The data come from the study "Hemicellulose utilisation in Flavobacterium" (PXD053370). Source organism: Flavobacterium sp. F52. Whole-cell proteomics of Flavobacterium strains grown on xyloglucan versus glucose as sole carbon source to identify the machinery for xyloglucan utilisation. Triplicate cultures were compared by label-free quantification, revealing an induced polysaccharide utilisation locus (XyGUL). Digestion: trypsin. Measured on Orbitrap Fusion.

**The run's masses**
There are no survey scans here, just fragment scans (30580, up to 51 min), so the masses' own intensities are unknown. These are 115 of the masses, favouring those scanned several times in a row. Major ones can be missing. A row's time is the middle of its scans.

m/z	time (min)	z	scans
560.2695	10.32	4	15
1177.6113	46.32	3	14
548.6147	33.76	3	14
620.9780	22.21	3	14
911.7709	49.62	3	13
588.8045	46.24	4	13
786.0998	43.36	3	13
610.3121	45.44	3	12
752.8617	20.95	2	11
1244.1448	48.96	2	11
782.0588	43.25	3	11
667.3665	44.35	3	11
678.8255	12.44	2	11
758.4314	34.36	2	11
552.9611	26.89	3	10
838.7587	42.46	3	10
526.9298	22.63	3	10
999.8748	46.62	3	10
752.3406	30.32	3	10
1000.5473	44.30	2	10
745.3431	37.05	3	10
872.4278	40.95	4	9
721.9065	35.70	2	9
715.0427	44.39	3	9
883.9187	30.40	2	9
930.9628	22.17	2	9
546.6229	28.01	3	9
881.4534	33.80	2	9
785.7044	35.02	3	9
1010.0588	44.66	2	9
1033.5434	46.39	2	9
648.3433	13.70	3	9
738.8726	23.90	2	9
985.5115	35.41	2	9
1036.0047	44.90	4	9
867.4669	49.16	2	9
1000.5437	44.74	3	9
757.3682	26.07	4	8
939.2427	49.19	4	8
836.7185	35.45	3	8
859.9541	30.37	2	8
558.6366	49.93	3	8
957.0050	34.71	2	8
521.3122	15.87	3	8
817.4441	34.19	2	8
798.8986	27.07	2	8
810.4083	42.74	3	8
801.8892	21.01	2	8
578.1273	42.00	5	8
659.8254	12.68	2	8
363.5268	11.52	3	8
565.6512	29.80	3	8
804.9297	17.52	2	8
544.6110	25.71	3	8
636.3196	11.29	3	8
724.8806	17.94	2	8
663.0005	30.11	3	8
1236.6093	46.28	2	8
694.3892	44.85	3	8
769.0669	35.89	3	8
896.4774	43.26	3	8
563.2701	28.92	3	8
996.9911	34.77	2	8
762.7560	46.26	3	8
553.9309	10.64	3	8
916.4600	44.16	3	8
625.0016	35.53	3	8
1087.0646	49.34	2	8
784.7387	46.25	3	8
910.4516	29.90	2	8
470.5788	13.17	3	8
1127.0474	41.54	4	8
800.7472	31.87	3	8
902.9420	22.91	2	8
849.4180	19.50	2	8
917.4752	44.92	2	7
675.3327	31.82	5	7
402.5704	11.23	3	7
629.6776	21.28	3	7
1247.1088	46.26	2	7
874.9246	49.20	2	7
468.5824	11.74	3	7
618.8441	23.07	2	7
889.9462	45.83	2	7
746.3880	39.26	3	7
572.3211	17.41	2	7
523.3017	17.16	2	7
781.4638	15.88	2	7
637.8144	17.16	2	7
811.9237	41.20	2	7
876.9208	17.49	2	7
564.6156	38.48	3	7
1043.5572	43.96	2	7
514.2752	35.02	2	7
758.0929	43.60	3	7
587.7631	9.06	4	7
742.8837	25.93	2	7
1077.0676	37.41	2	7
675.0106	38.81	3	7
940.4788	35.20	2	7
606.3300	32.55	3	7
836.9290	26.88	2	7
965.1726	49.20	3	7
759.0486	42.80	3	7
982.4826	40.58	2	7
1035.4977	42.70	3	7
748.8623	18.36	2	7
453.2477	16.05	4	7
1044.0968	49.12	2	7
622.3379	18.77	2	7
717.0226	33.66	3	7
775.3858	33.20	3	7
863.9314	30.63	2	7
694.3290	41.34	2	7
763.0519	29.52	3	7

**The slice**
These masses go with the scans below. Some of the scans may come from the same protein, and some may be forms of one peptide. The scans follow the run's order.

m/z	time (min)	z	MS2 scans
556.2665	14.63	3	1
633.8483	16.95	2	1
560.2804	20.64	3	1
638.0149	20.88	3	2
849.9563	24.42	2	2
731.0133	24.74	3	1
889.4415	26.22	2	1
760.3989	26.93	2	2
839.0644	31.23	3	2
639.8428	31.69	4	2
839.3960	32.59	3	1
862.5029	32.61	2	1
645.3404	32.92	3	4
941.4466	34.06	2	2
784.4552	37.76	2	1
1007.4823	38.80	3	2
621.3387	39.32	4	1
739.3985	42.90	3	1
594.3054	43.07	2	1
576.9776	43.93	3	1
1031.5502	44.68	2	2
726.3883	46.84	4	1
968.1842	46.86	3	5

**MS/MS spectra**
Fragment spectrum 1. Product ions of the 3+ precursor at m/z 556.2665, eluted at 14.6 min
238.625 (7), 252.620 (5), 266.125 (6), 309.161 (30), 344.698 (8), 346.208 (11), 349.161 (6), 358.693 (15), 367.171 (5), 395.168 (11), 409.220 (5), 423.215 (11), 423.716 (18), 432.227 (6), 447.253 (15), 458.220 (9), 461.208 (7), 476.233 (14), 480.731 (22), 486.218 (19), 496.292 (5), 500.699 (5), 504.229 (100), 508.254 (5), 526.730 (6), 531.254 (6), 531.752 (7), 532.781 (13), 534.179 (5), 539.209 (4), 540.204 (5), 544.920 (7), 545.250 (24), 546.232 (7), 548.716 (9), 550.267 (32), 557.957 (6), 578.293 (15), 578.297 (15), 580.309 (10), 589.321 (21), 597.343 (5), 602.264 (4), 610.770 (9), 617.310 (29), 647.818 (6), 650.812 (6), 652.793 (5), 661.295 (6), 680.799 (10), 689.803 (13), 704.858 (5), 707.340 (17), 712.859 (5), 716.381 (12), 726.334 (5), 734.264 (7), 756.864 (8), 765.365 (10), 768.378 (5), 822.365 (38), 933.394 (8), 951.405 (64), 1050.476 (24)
Plausible peptides:
1) HQTHIVEDEMTGAAK, probability 99%
Fragment matches:
y4: 346.21
y5: 447.25
y6: 578.30
y7: 707.34
y8: 822.37
y9: 951.41
y10: 1050.48
y12(2+): 650.81
y14(2+): 765.37
b2: 266.13
b3: 367.17
b4: 504.23
b4(2+): 252.62
b5: 617.31
b5(2+): 309.16
b6: 716.38
b6(2+): 358.69
b7(2+): 423.22
b8(2+): 480.73
b9(2+): 545.25
b10(2+): 610.77
b11(2+): 661.30
b12(2+): 689.80
y9-H2O: 933.39
b3-H2O: 349.16
b4-H2O: 486.22
b10-NH3(2+): 602.26
b12-H2O(2+): 680.80
a4: 476.23
a5: 589.32
precursor-H2O(3+): 550.27

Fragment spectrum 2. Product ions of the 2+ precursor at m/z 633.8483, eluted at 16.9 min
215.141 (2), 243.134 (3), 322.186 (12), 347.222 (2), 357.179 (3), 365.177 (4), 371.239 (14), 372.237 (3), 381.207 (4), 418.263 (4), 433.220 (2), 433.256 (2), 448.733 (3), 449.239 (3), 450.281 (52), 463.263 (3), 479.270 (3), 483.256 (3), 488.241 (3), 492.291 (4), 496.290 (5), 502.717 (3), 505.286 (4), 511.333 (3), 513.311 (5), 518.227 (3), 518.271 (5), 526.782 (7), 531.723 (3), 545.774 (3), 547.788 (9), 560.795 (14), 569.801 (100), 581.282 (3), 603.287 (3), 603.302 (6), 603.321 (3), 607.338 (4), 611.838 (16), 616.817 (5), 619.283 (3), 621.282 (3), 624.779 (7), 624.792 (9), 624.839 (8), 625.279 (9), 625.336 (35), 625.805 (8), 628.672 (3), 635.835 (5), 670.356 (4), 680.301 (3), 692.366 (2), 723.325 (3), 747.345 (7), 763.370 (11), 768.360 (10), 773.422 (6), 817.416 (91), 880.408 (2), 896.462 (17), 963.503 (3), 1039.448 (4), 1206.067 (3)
Plausible peptides:
1) TLRPAYDFRK, probability 90%
From: Ferric enterobactin receptor (pfeA_1, A0AAC9GGN3, Flavobacterium anhuiense)
Fragment matches:
y3: 450.28
y7: 896.46
y7(2+): 448.73
y8(2+): 526.78
b2: 215.14
b3: 371.24
b7: 817.42
b9(2+): 560.80
y3-NH3: 433.26
y8-NH3(2+): 518.27
precursor-H2O(2+): 624.84
precursor-NH3(2+): 625.34
y7(2+) 13C: 449.24

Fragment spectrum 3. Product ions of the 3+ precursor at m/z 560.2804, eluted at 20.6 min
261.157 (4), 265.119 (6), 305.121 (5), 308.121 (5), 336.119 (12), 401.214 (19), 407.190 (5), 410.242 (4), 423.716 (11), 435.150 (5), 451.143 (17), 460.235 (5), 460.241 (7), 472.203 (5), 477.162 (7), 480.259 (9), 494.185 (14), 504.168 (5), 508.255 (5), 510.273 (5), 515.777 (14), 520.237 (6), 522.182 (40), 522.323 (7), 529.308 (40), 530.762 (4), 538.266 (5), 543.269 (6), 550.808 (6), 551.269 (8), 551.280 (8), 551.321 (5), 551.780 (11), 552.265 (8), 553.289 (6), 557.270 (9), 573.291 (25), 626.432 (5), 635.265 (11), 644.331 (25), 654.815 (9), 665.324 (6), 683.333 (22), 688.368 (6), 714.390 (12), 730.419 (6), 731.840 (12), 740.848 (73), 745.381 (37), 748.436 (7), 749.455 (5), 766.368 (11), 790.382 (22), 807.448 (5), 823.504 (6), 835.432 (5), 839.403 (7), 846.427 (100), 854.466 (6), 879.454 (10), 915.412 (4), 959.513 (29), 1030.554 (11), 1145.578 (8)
Plausible peptides: no reliable match

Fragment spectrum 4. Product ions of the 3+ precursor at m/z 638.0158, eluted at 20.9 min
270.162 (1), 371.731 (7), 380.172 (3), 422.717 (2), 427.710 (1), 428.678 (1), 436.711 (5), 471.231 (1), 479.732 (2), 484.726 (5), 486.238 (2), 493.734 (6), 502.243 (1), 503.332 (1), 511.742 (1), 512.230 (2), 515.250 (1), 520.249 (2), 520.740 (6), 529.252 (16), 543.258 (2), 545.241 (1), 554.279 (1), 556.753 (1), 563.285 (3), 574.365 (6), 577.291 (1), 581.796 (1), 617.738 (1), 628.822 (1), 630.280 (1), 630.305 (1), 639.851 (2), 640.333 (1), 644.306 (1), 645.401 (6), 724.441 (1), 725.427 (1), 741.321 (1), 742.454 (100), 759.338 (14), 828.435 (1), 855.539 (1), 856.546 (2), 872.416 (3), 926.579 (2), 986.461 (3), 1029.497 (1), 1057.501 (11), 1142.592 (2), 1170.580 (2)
Plausible peptides:
1) GRGNTGTDLNAIPAASIKR, probability 99%
From: Ferric enterobactin receptor (pfeA_1, A0AAC9GGN3, Flavobacterium anhuiense)
Fragment matches:
y4: 503.33
y5: 574.37
y6: 645.40
y7: 742.45
y7(2+): 371.73
y8: 855.54
y9: 926.58
b5: 486.24
b6: 543.26
b7: 644.31
b8: 759.34
b8(2+): 380.17
b9: 872.42
b9(2+): 436.71
b10: 986.46
b10(2+): 493.73
b11: 1057.50
b11(2+): 529.25
b12: 1170.58
y7-H2O: 724.44
y7-NH3: 725.43
b8-H2O: 741.32
b9-H2O(2+): 427.71
b10-H2O(2+): 484.73
b11-H2O(2+): 520.25
b11-NH3(2+): 520.74
a11: 1029.50
a12: 1142.59

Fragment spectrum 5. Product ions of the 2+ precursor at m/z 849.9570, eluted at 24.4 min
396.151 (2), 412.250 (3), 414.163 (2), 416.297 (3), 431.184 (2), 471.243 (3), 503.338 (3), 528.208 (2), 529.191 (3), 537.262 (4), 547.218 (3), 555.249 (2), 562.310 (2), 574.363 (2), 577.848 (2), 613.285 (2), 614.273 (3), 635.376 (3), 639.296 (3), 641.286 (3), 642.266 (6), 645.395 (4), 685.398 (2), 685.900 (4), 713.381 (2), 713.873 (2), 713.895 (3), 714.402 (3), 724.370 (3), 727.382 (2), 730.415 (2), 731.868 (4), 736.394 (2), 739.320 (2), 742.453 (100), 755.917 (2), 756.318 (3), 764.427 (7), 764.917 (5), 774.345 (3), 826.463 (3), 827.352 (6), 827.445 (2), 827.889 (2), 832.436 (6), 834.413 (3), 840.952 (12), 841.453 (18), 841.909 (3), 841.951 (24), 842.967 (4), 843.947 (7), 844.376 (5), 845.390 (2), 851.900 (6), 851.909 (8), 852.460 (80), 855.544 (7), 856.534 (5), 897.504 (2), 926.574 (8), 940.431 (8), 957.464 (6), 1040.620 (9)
Compared with scan 4, the neutral mass is about 213.13 Da lighter. Recurring here: scan 4's y4, y5, y6, y7, y8 and y9. Shifted by that mass: scan 4's b7 to 431.18 (b5 here), b11 to 844.38 (b9 here), b12 to 957.46 (b10 here).
Plausible peptides:
1) GNTGTDLNAIPAASIKR, probability 99%
From: Ferric enterobactin receptor (pfeA_1, A0AAC9GGN3, Flavobacterium anhuiense)
Fragment matches:
y3: 416.30
y4: 503.34
y5: 574.36
y6: 645.40
y7: 742.45
y8: 855.54
y9: 926.57
y10: 1040.62
y13(2+): 685.40
y14(2+): 713.90
y15(2+): 764.43
b5: 431.18
b9: 844.38
b10: 957.46
y15-NH3(2+): 755.92
b5-NH3: 414.16
b6-H2O: 528.21
b6-NH3: 529.19
b7-H2O: 641.29
b7-NH3: 642.27
b8-NH3: 756.32
b9-NH3: 827.35
b10-NH3: 940.43
precursor-H2O(2+): 840.95
precursor-NH3(2+): 841.45
y14(2+) 13C: 714.40
precursor-NH3(2+) 13C: 841.95

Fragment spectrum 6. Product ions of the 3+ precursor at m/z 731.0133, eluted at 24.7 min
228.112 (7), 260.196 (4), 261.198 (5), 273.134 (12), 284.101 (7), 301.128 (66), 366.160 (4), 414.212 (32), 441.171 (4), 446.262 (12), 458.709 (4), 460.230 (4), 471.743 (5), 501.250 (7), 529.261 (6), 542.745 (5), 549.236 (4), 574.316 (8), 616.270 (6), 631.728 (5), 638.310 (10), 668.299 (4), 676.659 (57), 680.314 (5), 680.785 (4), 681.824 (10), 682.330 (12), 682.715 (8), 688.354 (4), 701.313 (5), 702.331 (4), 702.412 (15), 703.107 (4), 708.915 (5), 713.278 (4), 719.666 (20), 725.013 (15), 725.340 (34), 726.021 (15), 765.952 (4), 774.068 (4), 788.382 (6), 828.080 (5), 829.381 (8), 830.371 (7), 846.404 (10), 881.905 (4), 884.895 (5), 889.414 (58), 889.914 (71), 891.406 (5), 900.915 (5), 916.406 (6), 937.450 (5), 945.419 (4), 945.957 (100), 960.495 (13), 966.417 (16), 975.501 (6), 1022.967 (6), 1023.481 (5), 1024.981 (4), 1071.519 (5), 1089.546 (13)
Plausible peptides:
1) YHLSDNVSWEEEKQGELK, probability 99%
Fragment matches:
y2: 260.20
y4: 446.26
y5: 574.32
y6: 702.41
y8: 960.50
y9: 1089.55
y10(2+): 638.31
y11(2+): 681.82
y13(2+): 788.38
y15(2+): 889.41
y16(2+): 945.96
y17(3+): 676.66
b2: 301.13
b3: 414.21
b4: 501.25
b5: 616.27
b7: 829.38
b8: 916.41
b8(2+): 458.71
b11(2+): 680.79
b16(2+): 966.42
b17(2+): 1022.97
y8-H2O(2+): 471.74
y9-H2O: 1071.52
y16-NH3(2+): 937.45
b6-NH3: 713.28
b9-H2O(2+): 542.75
a2: 273.13
precursor-H2O(3+): 725.01
precursor-NH3(3+): 725.34
y11(2+) 13C: 682.33
y15(2+) 13C: 889.91

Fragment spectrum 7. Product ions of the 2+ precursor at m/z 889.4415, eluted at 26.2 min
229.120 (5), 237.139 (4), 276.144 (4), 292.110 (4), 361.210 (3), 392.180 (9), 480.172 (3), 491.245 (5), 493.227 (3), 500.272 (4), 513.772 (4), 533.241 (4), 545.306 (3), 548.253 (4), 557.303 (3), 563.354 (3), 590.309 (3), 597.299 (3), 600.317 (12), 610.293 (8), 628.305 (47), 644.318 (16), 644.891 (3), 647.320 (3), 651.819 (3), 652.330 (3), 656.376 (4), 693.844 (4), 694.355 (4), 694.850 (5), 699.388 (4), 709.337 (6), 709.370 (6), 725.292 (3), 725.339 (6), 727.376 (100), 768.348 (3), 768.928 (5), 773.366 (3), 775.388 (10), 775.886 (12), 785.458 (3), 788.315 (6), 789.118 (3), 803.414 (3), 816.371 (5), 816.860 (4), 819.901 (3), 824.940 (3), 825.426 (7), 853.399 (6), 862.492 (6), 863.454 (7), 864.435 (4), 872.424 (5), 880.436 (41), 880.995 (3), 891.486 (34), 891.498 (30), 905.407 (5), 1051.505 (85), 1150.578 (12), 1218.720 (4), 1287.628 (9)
Plausible peptides:
1) EVYVHVPTGANYSDVK, probability 99%
Fragment matches:
y3: 361.21
y6: 725.34
y8: 853.40
y10: 1051.51
y11: 1150.58
y12: 1287.63
y12(2+): 644.32
y13(2+): 693.84
y14(2+): 775.39
b2: 229.12
b3: 392.18
b4: 491.25
b5: 628.31
b6: 727.38
b13(2+): 709.34
b5-H2O: 610.29
b6-H2O: 709.37
precursor-H2O(2+): 880.44
internal NYSD: 480.17
y14(2+) 13C: 775.89

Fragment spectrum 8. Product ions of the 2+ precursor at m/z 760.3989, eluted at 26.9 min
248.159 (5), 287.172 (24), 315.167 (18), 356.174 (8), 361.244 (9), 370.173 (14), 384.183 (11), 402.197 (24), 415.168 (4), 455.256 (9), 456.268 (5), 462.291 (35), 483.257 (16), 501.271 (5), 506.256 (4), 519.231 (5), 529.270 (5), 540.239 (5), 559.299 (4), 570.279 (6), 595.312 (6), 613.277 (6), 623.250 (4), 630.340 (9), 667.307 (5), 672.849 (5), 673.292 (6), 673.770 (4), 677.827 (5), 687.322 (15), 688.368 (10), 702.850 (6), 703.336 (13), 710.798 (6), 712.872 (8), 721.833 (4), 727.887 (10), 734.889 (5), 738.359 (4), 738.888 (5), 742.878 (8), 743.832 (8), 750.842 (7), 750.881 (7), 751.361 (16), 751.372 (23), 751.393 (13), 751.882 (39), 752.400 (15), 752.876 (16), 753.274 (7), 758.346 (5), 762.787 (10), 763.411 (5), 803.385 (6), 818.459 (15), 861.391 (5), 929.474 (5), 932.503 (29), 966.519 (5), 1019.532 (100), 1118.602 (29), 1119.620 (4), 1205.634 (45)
Plausible peptides:
1) SGGISVSNENITLTK, probability 99%
Fragment matches:
y2: 248.16
y3: 361.24
y4: 462.29
y7: 818.46
y8: 932.50
y9: 1019.53
y10: 1118.60
y11: 1205.63
y13(2+): 688.37
b4: 315.17
b5: 402.20
b5-H2O: 384.18
b6-H2O: 483.26
a4: 287.17
precursor-H2O(2+): 751.39
precursor-NH3(2+): 751.88

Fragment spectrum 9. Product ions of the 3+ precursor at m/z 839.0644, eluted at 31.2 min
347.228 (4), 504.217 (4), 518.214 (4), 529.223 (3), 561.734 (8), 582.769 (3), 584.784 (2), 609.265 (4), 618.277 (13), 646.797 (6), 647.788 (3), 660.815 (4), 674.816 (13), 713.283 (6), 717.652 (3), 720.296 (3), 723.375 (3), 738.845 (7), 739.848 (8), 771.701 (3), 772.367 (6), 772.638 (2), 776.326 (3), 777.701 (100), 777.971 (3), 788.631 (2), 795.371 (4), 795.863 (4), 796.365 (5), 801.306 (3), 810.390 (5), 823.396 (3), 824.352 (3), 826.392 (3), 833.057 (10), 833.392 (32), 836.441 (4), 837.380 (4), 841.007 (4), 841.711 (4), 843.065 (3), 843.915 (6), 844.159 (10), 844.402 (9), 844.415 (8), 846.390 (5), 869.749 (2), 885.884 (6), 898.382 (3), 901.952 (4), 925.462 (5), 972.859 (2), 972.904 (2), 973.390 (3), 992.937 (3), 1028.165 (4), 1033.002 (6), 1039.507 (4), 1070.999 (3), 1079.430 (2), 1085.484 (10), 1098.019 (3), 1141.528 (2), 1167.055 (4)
Plausible peptides:
1) SPHEFDAGGHSLLQNTTNFDISK, probability 99%
From: Ferric enterobactin receptor (pfeA_1, A0AAC9GGN3, Flavobacterium anhuiense)
Fragment matches:
y3: 347.23
y6: 723.38
y8: 925.46
y9: 1039.51
y17(2+): 901.95
y19(2+): 1033.00
y21(3+): 777.70
b6: 713.28
b10(2+): 518.21
b11(2+): 561.73
b12(2+): 618.28
b13(2+): 674.82
b14(2+): 738.85
b15(2+): 795.86
b16(2+): 846.39
b21(2+): 1141.53
b12-H2O(2+): 609.27
b16-H2O(2+): 837.38
precursor-H2O(3+): 833.06
precursor-NH3(3+): 833.39
b15(2+) 13C: 796.37

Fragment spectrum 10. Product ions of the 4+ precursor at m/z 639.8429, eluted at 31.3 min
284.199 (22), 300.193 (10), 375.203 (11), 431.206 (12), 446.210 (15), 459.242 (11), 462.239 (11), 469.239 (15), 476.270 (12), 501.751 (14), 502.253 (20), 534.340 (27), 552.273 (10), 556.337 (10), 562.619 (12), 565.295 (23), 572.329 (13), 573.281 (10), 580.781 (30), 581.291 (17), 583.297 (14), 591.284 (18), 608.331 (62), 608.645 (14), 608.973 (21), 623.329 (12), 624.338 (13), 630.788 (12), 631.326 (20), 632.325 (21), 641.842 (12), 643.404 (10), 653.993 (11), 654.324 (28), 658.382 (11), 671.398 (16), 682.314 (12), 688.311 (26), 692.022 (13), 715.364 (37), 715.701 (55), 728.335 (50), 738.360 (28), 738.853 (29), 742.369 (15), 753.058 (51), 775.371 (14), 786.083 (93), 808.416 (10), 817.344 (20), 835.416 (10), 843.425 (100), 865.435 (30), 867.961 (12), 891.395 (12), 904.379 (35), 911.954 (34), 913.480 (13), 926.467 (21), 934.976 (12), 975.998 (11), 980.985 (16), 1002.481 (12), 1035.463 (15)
Plausible peptides: unidentified

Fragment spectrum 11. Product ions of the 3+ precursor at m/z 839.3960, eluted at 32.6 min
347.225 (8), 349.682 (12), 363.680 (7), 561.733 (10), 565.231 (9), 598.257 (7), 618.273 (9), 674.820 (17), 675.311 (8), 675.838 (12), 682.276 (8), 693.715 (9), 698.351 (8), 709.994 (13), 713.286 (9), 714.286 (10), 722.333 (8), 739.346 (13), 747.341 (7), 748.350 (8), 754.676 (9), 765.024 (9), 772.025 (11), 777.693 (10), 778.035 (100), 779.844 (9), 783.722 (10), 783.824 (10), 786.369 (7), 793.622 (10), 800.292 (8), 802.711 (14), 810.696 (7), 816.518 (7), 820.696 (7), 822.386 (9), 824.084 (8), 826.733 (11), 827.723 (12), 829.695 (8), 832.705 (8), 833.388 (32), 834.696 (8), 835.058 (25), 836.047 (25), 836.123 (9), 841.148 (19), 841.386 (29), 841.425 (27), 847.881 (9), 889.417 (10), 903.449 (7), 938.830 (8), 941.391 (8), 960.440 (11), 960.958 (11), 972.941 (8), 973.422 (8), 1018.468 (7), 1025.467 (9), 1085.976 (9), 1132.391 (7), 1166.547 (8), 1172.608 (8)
Plausible peptides:
1) SPHEFDAGGHSLLQ[+0.9840]NTTNFDISK, probability 20%
2) SPHEFDAGGHSLLQN[+0.9840]TTNFDISK, probability 15%
3) SPHEFDAGGHSLLQNTTNFDISK as its M+1 isotope, probability 15%
4) SPHEFDAGGHSLLQNTTN[+0.9840]FDISK, probability 10%
From: Ferric enterobactin receptor (pfeA_1, A0AAC9GGN3, Flavobacterium anhuiense), if the peptide is right
Fragment matches for the first candidate:
y3: 347.23
y21(2+): 1166.55
y21(3+): 778.04
b5: 598.26
b6: 713.29
b11(2+): 561.73
b12(2+): 618.27
b13(2+): 674.82
b14(2+): 739.35
precursor-H2O(3+): 833.39

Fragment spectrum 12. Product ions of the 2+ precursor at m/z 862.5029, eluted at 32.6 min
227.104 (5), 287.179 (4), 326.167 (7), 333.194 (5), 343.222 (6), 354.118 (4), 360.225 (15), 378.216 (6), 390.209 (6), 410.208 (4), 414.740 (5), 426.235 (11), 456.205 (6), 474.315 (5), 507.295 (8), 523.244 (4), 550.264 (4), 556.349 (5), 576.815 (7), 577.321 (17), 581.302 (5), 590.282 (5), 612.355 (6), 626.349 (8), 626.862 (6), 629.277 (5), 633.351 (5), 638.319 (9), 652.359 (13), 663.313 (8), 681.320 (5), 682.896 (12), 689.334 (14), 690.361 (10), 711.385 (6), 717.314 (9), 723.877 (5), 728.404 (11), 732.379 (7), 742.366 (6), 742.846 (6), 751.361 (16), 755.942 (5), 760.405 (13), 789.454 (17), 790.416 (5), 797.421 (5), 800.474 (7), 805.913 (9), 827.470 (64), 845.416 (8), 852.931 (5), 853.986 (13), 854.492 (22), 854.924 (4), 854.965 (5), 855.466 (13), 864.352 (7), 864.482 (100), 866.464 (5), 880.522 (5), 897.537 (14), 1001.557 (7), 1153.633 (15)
Plausible peptides:
1) RTVVNSAVPIDVINVK, probability 90%
From: Ferric enterobactin receptor (pfeA_1, A0AAC9GGN3, Flavobacterium anhuiense)
Fragment matches:
y3: 360.23
y7: 800.47
y8: 897.54
b7: 728.40
b8: 827.47
b11(2+): 576.82
b12(2+): 626.35
b13(2+): 682.90
b15(2+): 789.45
y8-NH3: 880.52
b7-NH3: 711.39
precursor-NH3(2+): 853.99
internal PID: 326.17
precursor-NH3(2+) 13C: 854.49

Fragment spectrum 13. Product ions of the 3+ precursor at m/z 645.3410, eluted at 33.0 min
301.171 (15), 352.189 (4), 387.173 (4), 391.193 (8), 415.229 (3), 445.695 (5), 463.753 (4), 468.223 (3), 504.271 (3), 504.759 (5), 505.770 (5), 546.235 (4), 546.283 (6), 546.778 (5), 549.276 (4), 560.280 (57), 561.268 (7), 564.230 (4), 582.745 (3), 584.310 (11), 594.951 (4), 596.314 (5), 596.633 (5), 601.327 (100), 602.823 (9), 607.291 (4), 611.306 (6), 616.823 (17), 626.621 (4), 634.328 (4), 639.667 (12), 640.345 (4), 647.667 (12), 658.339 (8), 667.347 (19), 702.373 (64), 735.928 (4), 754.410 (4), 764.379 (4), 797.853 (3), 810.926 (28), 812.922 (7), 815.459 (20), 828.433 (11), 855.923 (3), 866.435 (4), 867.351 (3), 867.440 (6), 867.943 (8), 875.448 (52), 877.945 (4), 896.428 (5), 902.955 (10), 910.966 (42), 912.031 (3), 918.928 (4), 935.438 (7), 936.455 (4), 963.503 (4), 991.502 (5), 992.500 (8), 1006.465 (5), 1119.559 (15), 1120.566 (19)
Plausible peptides:
1) IAENRPFYQITPLTDR, probability 99%
From: NADH-quinone oxidoreductase subunit D (nqo4, A0AAC9GHN8, Flavobacterium anhuiense)
Fragment matches:
y3: 391.19
y4: 504.27
y5: 601.33
y5(2+): 301.17
y6: 702.37
y7: 815.46
y13(2+): 810.93
y14(2+): 875.45
y15(2+): 910.97
b5: 584.31
b7: 828.43
b8: 991.50
b9: 1119.56
b9(2+): 560.28
b10(2+): 616.82
b11(2+): 667.35
y8-NH3(2+): 463.75
y14-H2O(2+): 866.44
b11-H2O(2+): 658.34
a8: 963.50
precursor-NH3(3+): 639.67
b9 13C: 1120.57

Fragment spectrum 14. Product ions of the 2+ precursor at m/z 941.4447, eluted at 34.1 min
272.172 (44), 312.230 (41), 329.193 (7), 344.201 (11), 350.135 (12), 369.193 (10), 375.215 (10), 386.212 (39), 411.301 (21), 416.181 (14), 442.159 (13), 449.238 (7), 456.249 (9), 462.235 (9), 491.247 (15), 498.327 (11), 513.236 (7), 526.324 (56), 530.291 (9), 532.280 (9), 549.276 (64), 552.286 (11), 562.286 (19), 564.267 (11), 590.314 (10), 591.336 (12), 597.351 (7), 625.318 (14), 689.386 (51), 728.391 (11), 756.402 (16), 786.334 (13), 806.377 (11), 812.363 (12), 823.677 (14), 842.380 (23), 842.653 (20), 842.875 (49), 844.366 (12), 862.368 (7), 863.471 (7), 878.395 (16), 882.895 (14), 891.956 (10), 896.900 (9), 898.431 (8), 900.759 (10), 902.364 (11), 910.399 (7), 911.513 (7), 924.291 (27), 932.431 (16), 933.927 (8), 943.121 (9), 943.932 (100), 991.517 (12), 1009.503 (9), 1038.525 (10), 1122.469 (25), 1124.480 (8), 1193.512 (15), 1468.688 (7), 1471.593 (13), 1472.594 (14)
Plausible peptides:
1) VVLVDYADEDDVYNPR, probability 99%
From: Ferric enterobactin receptor (pfeA_1, A0AAC9GGN3, Flavobacterium anhuiense)
Fragment matches:
y2: 272.17
y3: 386.21
y4: 549.28
y7: 878.40
y9: 1122.47
y10: 1193.51
y12: 1471.59
y14(2+): 842.38
b3: 312.23
b4: 411.30
b5: 526.32
b6: 689.39
y3-NH3: 369.19
y15-H2O(2+): 882.90
a5: 498.33
precursor-H2O(2+): 932.43
internal DYA: 350.14
internal LVDY: 491.25
y12 13C: 1472.59

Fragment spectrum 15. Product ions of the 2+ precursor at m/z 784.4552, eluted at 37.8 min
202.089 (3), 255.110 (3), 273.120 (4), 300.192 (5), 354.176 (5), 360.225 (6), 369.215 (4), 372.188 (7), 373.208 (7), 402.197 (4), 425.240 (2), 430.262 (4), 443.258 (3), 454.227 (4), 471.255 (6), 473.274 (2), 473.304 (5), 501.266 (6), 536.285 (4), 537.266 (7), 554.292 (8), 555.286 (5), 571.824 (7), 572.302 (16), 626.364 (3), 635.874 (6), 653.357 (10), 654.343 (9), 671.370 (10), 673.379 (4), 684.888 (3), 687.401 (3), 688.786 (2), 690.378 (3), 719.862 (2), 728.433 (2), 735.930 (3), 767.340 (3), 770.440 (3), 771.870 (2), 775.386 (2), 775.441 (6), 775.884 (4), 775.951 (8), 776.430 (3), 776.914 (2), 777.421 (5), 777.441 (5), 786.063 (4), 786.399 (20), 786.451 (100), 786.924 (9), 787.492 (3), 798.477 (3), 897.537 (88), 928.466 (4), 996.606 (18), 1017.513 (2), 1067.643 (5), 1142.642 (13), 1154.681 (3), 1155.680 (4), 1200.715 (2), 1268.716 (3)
Relative to scan 12, the neutral mass is about 156.10 Da lighter. Shared peaks include that scan's y3 and y8. Moved by the same mass: scan 12's b7 to 572.30 (b6 here), b8 to 671.37 (b7 here).
Plausible peptides:
1) TVVNSAVPIDVINVK, probability 99%
From: Ferric enterobactin receptor (pfeA_1, A0AAC9GGN3, Flavobacterium anhuiense)
Fragment matches:
y3: 360.23
y4: 473.30
y6: 687.40
y8: 897.54
y9: 996.61
y10: 1067.64
y11: 1154.68
y12: 1268.72
b3: 300.19
b5: 501.27
b6: 572.30
b7: 671.37
b6-H2O: 554.29
b7-H2O: 653.36
b7-NH3: 654.34
a5: 473.27
precursor-H2O(2+): 775.44
internal NSA-H2O: 255.11
internal NSA: 273.12
internal VNSA: 372.19
internal VPID: 425.24
y11 13C: 1155.68

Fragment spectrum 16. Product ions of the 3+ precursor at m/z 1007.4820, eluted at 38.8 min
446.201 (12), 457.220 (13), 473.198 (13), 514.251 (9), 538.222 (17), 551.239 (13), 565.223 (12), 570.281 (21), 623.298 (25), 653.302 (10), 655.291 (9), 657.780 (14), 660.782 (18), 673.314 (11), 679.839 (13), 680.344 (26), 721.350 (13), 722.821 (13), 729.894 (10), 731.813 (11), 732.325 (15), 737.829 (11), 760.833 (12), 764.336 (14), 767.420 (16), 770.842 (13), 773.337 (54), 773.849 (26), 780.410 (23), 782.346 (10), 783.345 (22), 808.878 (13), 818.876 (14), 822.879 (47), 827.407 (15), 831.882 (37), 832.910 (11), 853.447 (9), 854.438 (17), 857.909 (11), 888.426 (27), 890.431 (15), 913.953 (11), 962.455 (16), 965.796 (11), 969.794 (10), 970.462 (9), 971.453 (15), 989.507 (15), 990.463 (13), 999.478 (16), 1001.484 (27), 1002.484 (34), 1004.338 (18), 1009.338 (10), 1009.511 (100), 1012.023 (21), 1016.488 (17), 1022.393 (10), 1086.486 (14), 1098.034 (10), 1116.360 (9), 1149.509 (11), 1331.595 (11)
Plausible peptides:
1) KN[+0.9840]GYSYIYGTGDAATVLYAEDKYDITK, probability 50%
Fragment matches:
y6: 767.42
y10(2+): 623.30
y11(2+): 679.84
b5: 551.24
b7: 827.41
b8: 990.46
b12(2+): 660.78
b14(2+): 731.81
b15(2+): 782.35
b16(2+): 831.88
b17(2+): 888.43
b4-H2O: 446.20
b14-H2O(2+): 722.82
b15-H2O(2+): 773.34
b15-NH3(2+): 773.85
b16-H2O(2+): 822.88
a8: 962.46
precursor-H2O(3+): 1001.48

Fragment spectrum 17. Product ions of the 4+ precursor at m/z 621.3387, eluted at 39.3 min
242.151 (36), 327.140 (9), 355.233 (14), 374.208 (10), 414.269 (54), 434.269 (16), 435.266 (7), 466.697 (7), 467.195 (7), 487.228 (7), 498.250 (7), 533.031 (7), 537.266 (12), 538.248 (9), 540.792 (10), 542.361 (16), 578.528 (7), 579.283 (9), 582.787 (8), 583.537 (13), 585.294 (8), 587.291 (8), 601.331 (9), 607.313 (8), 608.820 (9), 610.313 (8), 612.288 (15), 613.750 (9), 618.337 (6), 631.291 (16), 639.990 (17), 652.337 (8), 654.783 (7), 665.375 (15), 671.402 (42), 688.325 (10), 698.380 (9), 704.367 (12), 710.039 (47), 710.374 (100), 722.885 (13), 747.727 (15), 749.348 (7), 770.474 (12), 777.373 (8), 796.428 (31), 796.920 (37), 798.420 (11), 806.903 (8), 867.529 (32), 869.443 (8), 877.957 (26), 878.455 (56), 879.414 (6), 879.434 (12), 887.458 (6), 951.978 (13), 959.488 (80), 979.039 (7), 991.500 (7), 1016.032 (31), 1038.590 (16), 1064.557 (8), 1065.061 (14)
Plausible peptides:
1) LQIPIYYFDKYGNPVEKPAVK, probability 99%
Fragment matches:
y4: 414.27
y5: 542.36
y6: 671.40
y7: 770.47
y8: 867.53
y8(2+): 434.27
y10: 1038.59
y11(2+): 601.33
y12(2+): 665.38
y14(2+): 796.43
y15(2+): 877.96
y16(2+): 959.49
y16(3+): 639.99
y17(2+): 1016.03
y18(2+): 1064.56
y18(3+): 710.04
y19(3+): 747.73
b2: 242.15
b3: 355.23
b11(2+): 722.89
y15-NH3(2+): 869.44
internal PIY: 374.21
internal PIYY: 537.27
y18(3+) 13C: 710.37
y18(2+) 13C: 1065.06

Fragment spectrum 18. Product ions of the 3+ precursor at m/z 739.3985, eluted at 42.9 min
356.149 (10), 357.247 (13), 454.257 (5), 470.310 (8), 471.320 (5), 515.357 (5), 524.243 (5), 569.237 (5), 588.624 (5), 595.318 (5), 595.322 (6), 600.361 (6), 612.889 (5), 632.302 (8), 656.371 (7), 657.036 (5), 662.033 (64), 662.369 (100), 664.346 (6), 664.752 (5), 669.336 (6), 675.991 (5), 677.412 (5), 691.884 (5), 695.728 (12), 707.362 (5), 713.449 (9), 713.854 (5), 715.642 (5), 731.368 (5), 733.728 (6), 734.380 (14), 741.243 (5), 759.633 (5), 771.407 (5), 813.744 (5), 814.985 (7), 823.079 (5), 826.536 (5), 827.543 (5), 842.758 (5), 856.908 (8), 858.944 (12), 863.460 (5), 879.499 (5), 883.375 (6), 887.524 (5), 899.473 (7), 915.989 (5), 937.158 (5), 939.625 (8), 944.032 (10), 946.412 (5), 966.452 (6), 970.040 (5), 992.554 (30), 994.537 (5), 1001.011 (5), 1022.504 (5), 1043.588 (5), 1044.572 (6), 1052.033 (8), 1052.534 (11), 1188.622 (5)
Plausible peptides:
1) MTPEEYLEGQVLLIDKPLK, probability 99%
From: tRNA pseudouridine synthase B (truB, A0ABY0M5Y4, Flavobacterium anhuiense)
Fragment matches:
y3: 357.25
y5: 600.36
y6: 713.45
y7: 826.54
y8: 939.63
y8(2+): 470.31
y14(2+): 814.99
y15(2+): 879.50
y16(2+): 944.03
y17(2+): 992.55
y17(3+): 662.03
precursor-NH3(3+): 733.73
y17(3+) 13C: 662.37
y7 13C: 827.54

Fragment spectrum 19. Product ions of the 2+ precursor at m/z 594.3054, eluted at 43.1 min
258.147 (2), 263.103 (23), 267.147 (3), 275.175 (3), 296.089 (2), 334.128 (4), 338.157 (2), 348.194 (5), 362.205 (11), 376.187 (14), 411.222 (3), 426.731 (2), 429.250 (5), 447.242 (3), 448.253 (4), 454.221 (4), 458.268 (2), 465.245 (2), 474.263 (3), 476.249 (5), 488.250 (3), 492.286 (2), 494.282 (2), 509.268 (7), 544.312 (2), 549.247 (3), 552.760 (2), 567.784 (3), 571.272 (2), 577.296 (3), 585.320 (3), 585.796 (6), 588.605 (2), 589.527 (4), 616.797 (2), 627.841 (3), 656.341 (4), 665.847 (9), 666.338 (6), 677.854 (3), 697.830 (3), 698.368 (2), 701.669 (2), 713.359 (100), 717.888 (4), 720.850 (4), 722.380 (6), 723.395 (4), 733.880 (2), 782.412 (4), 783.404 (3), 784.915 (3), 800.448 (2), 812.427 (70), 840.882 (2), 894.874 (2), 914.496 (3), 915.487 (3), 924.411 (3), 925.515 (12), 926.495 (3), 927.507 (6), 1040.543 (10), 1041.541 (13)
Plausible peptides:
1) FDIVGFFSQK, probability 99%
From: DEAD/DEAH box helicase (NU08_3871, A0A444VTZ8, Flavobacterium anhuiense)
Fragment matches:
y2: 275.18
y3: 362.21
y4: 509.27
y5: 656.34
y6: 713.36
y7: 812.43
y8: 925.52
y9: 1040.54
b2: 263.10
b3: 376.19
y2-NH3: 258.15
a3: 348.19
precursor-NH3(2+): 585.80
y9 13C: 1041.54

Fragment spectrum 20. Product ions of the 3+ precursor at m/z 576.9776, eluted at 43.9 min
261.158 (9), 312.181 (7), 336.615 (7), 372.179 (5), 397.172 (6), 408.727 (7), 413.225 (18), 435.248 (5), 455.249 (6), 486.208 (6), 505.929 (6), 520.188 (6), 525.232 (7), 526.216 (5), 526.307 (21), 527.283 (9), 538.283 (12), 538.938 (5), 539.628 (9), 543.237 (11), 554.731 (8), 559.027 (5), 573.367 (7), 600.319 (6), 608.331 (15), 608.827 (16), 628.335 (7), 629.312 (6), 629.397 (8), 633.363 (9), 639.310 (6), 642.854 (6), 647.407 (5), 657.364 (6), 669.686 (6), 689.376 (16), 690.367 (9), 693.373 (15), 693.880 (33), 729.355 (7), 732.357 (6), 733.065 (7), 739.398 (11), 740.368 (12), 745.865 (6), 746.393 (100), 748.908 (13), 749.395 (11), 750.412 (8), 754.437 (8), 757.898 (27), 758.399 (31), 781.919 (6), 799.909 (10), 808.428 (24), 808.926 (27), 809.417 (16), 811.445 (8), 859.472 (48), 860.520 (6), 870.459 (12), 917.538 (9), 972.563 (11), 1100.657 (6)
Plausible peptides:
1) LTEGIDQLLGYLTHR, probability 99%
Fragment matches:
y2: 312.18
y3: 413.23
y4: 526.31
y5: 689.38
y6: 746.39
y7: 859.47
y8: 972.56
y10(2+): 608.33
y12(2+): 693.37
y13(2+): 757.90
y14(2+): 808.43
b6: 629.31
b8: 870.46
y6-NH3: 729.36
y13-H2O(2+): 748.91
y13-NH3(2+): 749.40
y14-NH3(2+): 799.91
y10(2+) 13C: 608.83
y13(2+) 13C: 758.40
y14(2+) 13C: 808.93

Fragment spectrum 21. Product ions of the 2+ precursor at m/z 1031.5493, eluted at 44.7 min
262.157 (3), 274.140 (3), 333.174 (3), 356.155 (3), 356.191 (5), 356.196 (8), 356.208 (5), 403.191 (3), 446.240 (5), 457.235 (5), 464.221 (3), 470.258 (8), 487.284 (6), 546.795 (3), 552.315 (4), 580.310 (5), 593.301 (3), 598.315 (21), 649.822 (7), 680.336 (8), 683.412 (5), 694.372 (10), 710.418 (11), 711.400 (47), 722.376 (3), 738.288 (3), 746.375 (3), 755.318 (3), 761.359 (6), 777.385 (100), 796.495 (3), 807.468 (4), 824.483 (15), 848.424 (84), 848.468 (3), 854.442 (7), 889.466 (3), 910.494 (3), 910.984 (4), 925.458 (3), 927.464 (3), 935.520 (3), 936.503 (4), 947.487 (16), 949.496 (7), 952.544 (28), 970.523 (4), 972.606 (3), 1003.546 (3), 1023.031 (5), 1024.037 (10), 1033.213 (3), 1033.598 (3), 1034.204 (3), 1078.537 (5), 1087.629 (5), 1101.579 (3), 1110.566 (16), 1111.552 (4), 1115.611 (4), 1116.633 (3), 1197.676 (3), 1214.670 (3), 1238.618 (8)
Plausible peptides:
1) IEINQLLQYVAPSFNANK, probability 99%
From: Ferric enterobactin receptor (pfeA_1, A0AAC9GGN3, Flavobacterium anhuiense)
Fragment matches:
y4: 446.24
y5: 593.30
y6: 680.34
y7: 777.39
y8: 848.42
y9: 947.49
y10: 1110.57
y11: 1238.62
y16(2+): 910.49
b4: 470.26
b5: 598.32
b6: 711.40
b7: 824.48
b8: 952.54
b9: 1115.61
b10: 1214.67
b5-H2O: 580.31
b6-NH3: 694.37
b7-NH3: 807.47
b8-NH3: 935.52
a7: 796.50
precursor-NH3(2+): 1023.03
internal INQ: 356.19

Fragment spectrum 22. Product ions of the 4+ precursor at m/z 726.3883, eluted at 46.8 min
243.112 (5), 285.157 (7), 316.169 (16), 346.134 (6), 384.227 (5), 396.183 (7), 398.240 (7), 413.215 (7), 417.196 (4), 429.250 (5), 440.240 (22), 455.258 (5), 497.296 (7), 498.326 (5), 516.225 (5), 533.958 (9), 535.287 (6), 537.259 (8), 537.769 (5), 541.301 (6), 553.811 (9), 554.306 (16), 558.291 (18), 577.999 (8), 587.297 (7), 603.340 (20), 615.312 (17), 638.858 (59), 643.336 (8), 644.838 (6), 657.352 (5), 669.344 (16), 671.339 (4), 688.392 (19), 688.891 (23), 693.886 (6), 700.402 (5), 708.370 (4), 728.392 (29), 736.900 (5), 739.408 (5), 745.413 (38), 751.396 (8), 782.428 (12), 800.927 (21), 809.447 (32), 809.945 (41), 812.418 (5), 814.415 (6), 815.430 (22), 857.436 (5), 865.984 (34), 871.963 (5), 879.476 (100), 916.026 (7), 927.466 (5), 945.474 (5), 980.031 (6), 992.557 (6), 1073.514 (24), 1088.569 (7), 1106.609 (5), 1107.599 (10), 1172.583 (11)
Plausible peptides:
1) MALLEGLSEEVLQNVAVNLPITQGAHR, probability 99%
From: Phosphoserine phosphatase (NU08_4064, A0A444VTL3, Flavobacterium anhuiense)
Fragment matches:
y4: 440.24
y6: 669.34
y7: 782.43
y8: 879.48
y9: 992.56
y10: 1106.61
y10(2+): 553.81
y11(2+): 603.34
y12(2+): 638.86
y13(2+): 688.39
y14(2+): 745.41
y15(2+): 809.45
y16(2+): 865.98
y18(2+): 980.03
b3: 316.17
b4: 429.25
b5: 558.29
b6: 615.31
b7: 728.39
b8: 815.43
b10: 1073.51
b11: 1172.58
y14-NH3(2+): 736.90
y15-NH3(2+): 800.93
a7: 700.40
internal NVA: 285.16
internal AVNL: 398.24
internal QNVA: 413.22
internal VLQN: 455.26
y13(2+) 13C: 688.89
y15(2+) 13C: 809.95

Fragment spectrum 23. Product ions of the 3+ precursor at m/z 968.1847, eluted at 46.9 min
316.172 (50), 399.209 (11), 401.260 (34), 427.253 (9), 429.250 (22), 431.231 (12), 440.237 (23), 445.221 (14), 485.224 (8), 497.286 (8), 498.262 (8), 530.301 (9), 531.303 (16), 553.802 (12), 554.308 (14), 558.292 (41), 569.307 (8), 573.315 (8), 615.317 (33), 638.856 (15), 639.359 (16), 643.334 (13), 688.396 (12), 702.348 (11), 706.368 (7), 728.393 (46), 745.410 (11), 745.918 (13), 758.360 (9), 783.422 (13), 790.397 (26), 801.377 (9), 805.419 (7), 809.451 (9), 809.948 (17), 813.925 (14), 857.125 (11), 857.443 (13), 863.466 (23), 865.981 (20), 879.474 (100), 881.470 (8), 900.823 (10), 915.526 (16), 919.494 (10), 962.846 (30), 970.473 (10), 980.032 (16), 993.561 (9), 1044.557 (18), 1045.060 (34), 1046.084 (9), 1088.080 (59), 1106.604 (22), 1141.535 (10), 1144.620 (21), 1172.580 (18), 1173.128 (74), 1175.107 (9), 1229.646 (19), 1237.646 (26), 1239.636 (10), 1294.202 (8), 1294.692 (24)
Same neutral mass as scan 22, at another charge and at about the same time. The peaks in common include scan 22's y10, y10(2+), y12(2+), y13(2+), y14(2+), y15(2+), y16(2+) and y18(2+).
Plausible peptides:
1) MALLEGLSEEVLQNVAVNLPITQGAHR, probability 99%
From: Phosphoserine phosphatase (NU08_4064, A0A444VTL3, Flavobacterium anhuiense)
Fragment matches:
y4: 440.24
y8: 879.47
y10: 1106.60
y10(2+): 553.80
y12(2+): 638.86
y13(2+): 688.40
y14(2+): 745.41
y15(2+): 809.45
y16(2+): 865.98
y17(2+): 915.53
y18(2+): 980.03
y19(2+): 1044.56
y20(2+): 1088.08
y21(2+): 1144.62
y22(2+): 1173.13
y23(2+): 1237.65
y24(2+): 1294.20
y25(3+): 900.82
b3: 316.17
b4: 429.25
b5: 558.29
b6: 615.32
b7: 728.39
b11: 1172.58
y8-H2O(2+): 431.23
a5: 530.30
internal ALLE: 427.25
y10(2+) 13C: 554.31
y12(2+) 13C: 639.36
y14(2+) 13C: 745.92
y19(2+) 13C: 1045.06

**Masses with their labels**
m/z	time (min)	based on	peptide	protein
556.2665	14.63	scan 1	HQTHIVEDEMTGAAK	-
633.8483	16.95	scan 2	TLRPAYDFRK	Ferric enterobactin receptor (A0AAC9GGN3)
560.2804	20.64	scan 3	no label	-
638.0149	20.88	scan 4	GRGNTGTDLNAIPAASIKR	Ferric enterobactin receptor (A0AAC9GGN3)
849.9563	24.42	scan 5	GNTGTDLNAIPAASIKR	Ferric enterobactin receptor (A0AAC9GGN3)
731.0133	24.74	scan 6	YHLSDNVSWEEEKQGELK	-
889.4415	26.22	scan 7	EVYVHVPTGANYSDVK	-
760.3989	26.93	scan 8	SGGISVSNENITLTK	-
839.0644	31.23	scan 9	SPHEFDAGGHSLLQNTTNFDISK	Ferric enterobactin receptor (A0AAC9GGN3)
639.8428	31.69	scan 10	no label	-
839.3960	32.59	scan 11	SPHEFDAGGHSLLQ[+0.9840]NTTNFDISK (only a guess)	Ferric enterobactin receptor (A0AAC9GGN3), if the peptide is right
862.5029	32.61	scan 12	RTVVNSAVPIDVINVK	Ferric enterobactin receptor (A0AAC9GGN3)
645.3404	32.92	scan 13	IAENRPFYQITPLTDR	nqo4
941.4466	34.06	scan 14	VVLVDYADEDDVYNPR	Ferric enterobactin receptor (A0AAC9GGN3)
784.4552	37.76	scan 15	TVVNSAVPIDVINVK	Ferric enterobactin receptor (A0AAC9GGN3)
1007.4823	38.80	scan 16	KN[+0.9840]GYSYIYGTGDAATVLYAEDKYDITK (only a guess)	-
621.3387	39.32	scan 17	LQIPIYYFDKYGNPVEKPAVK	-
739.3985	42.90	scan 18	MTPEEYLEGQVLLIDKPLK	truB
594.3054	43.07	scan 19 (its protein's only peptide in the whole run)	FDIVGFFSQK	DEAD/DEAH box helicase (A0A444VTZ8) (rests on one peptide)
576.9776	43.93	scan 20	LTEGIDQLLGYLTHR	-
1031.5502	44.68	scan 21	IEINQLLQYVAPSFNANK	Ferric enterobactin receptor (A0AAC9GGN3)
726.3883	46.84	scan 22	MALLEGLSEEVLQNVAVNLPITQGAHR	Phosphoserine phosphatase (A0A444VTL3)
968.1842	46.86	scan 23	MALLEGLSEEVLQNVAVNLPITQGAHR	Phosphoserine phosphatase (A0A444VTL3)

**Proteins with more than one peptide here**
- Scans 2, 4, 5, 9, 12, 14, 15 and 21: 8 peptides of Ferric enterobactin receptor (pfeA_1, A0AAC9GGN3, Flavobacterium anhuiense). These scans cover residues 151-166, 175-192, 237-255, 365-374, 487-509 and 839-854 of its 918 residues. Scan 11 may belong here too.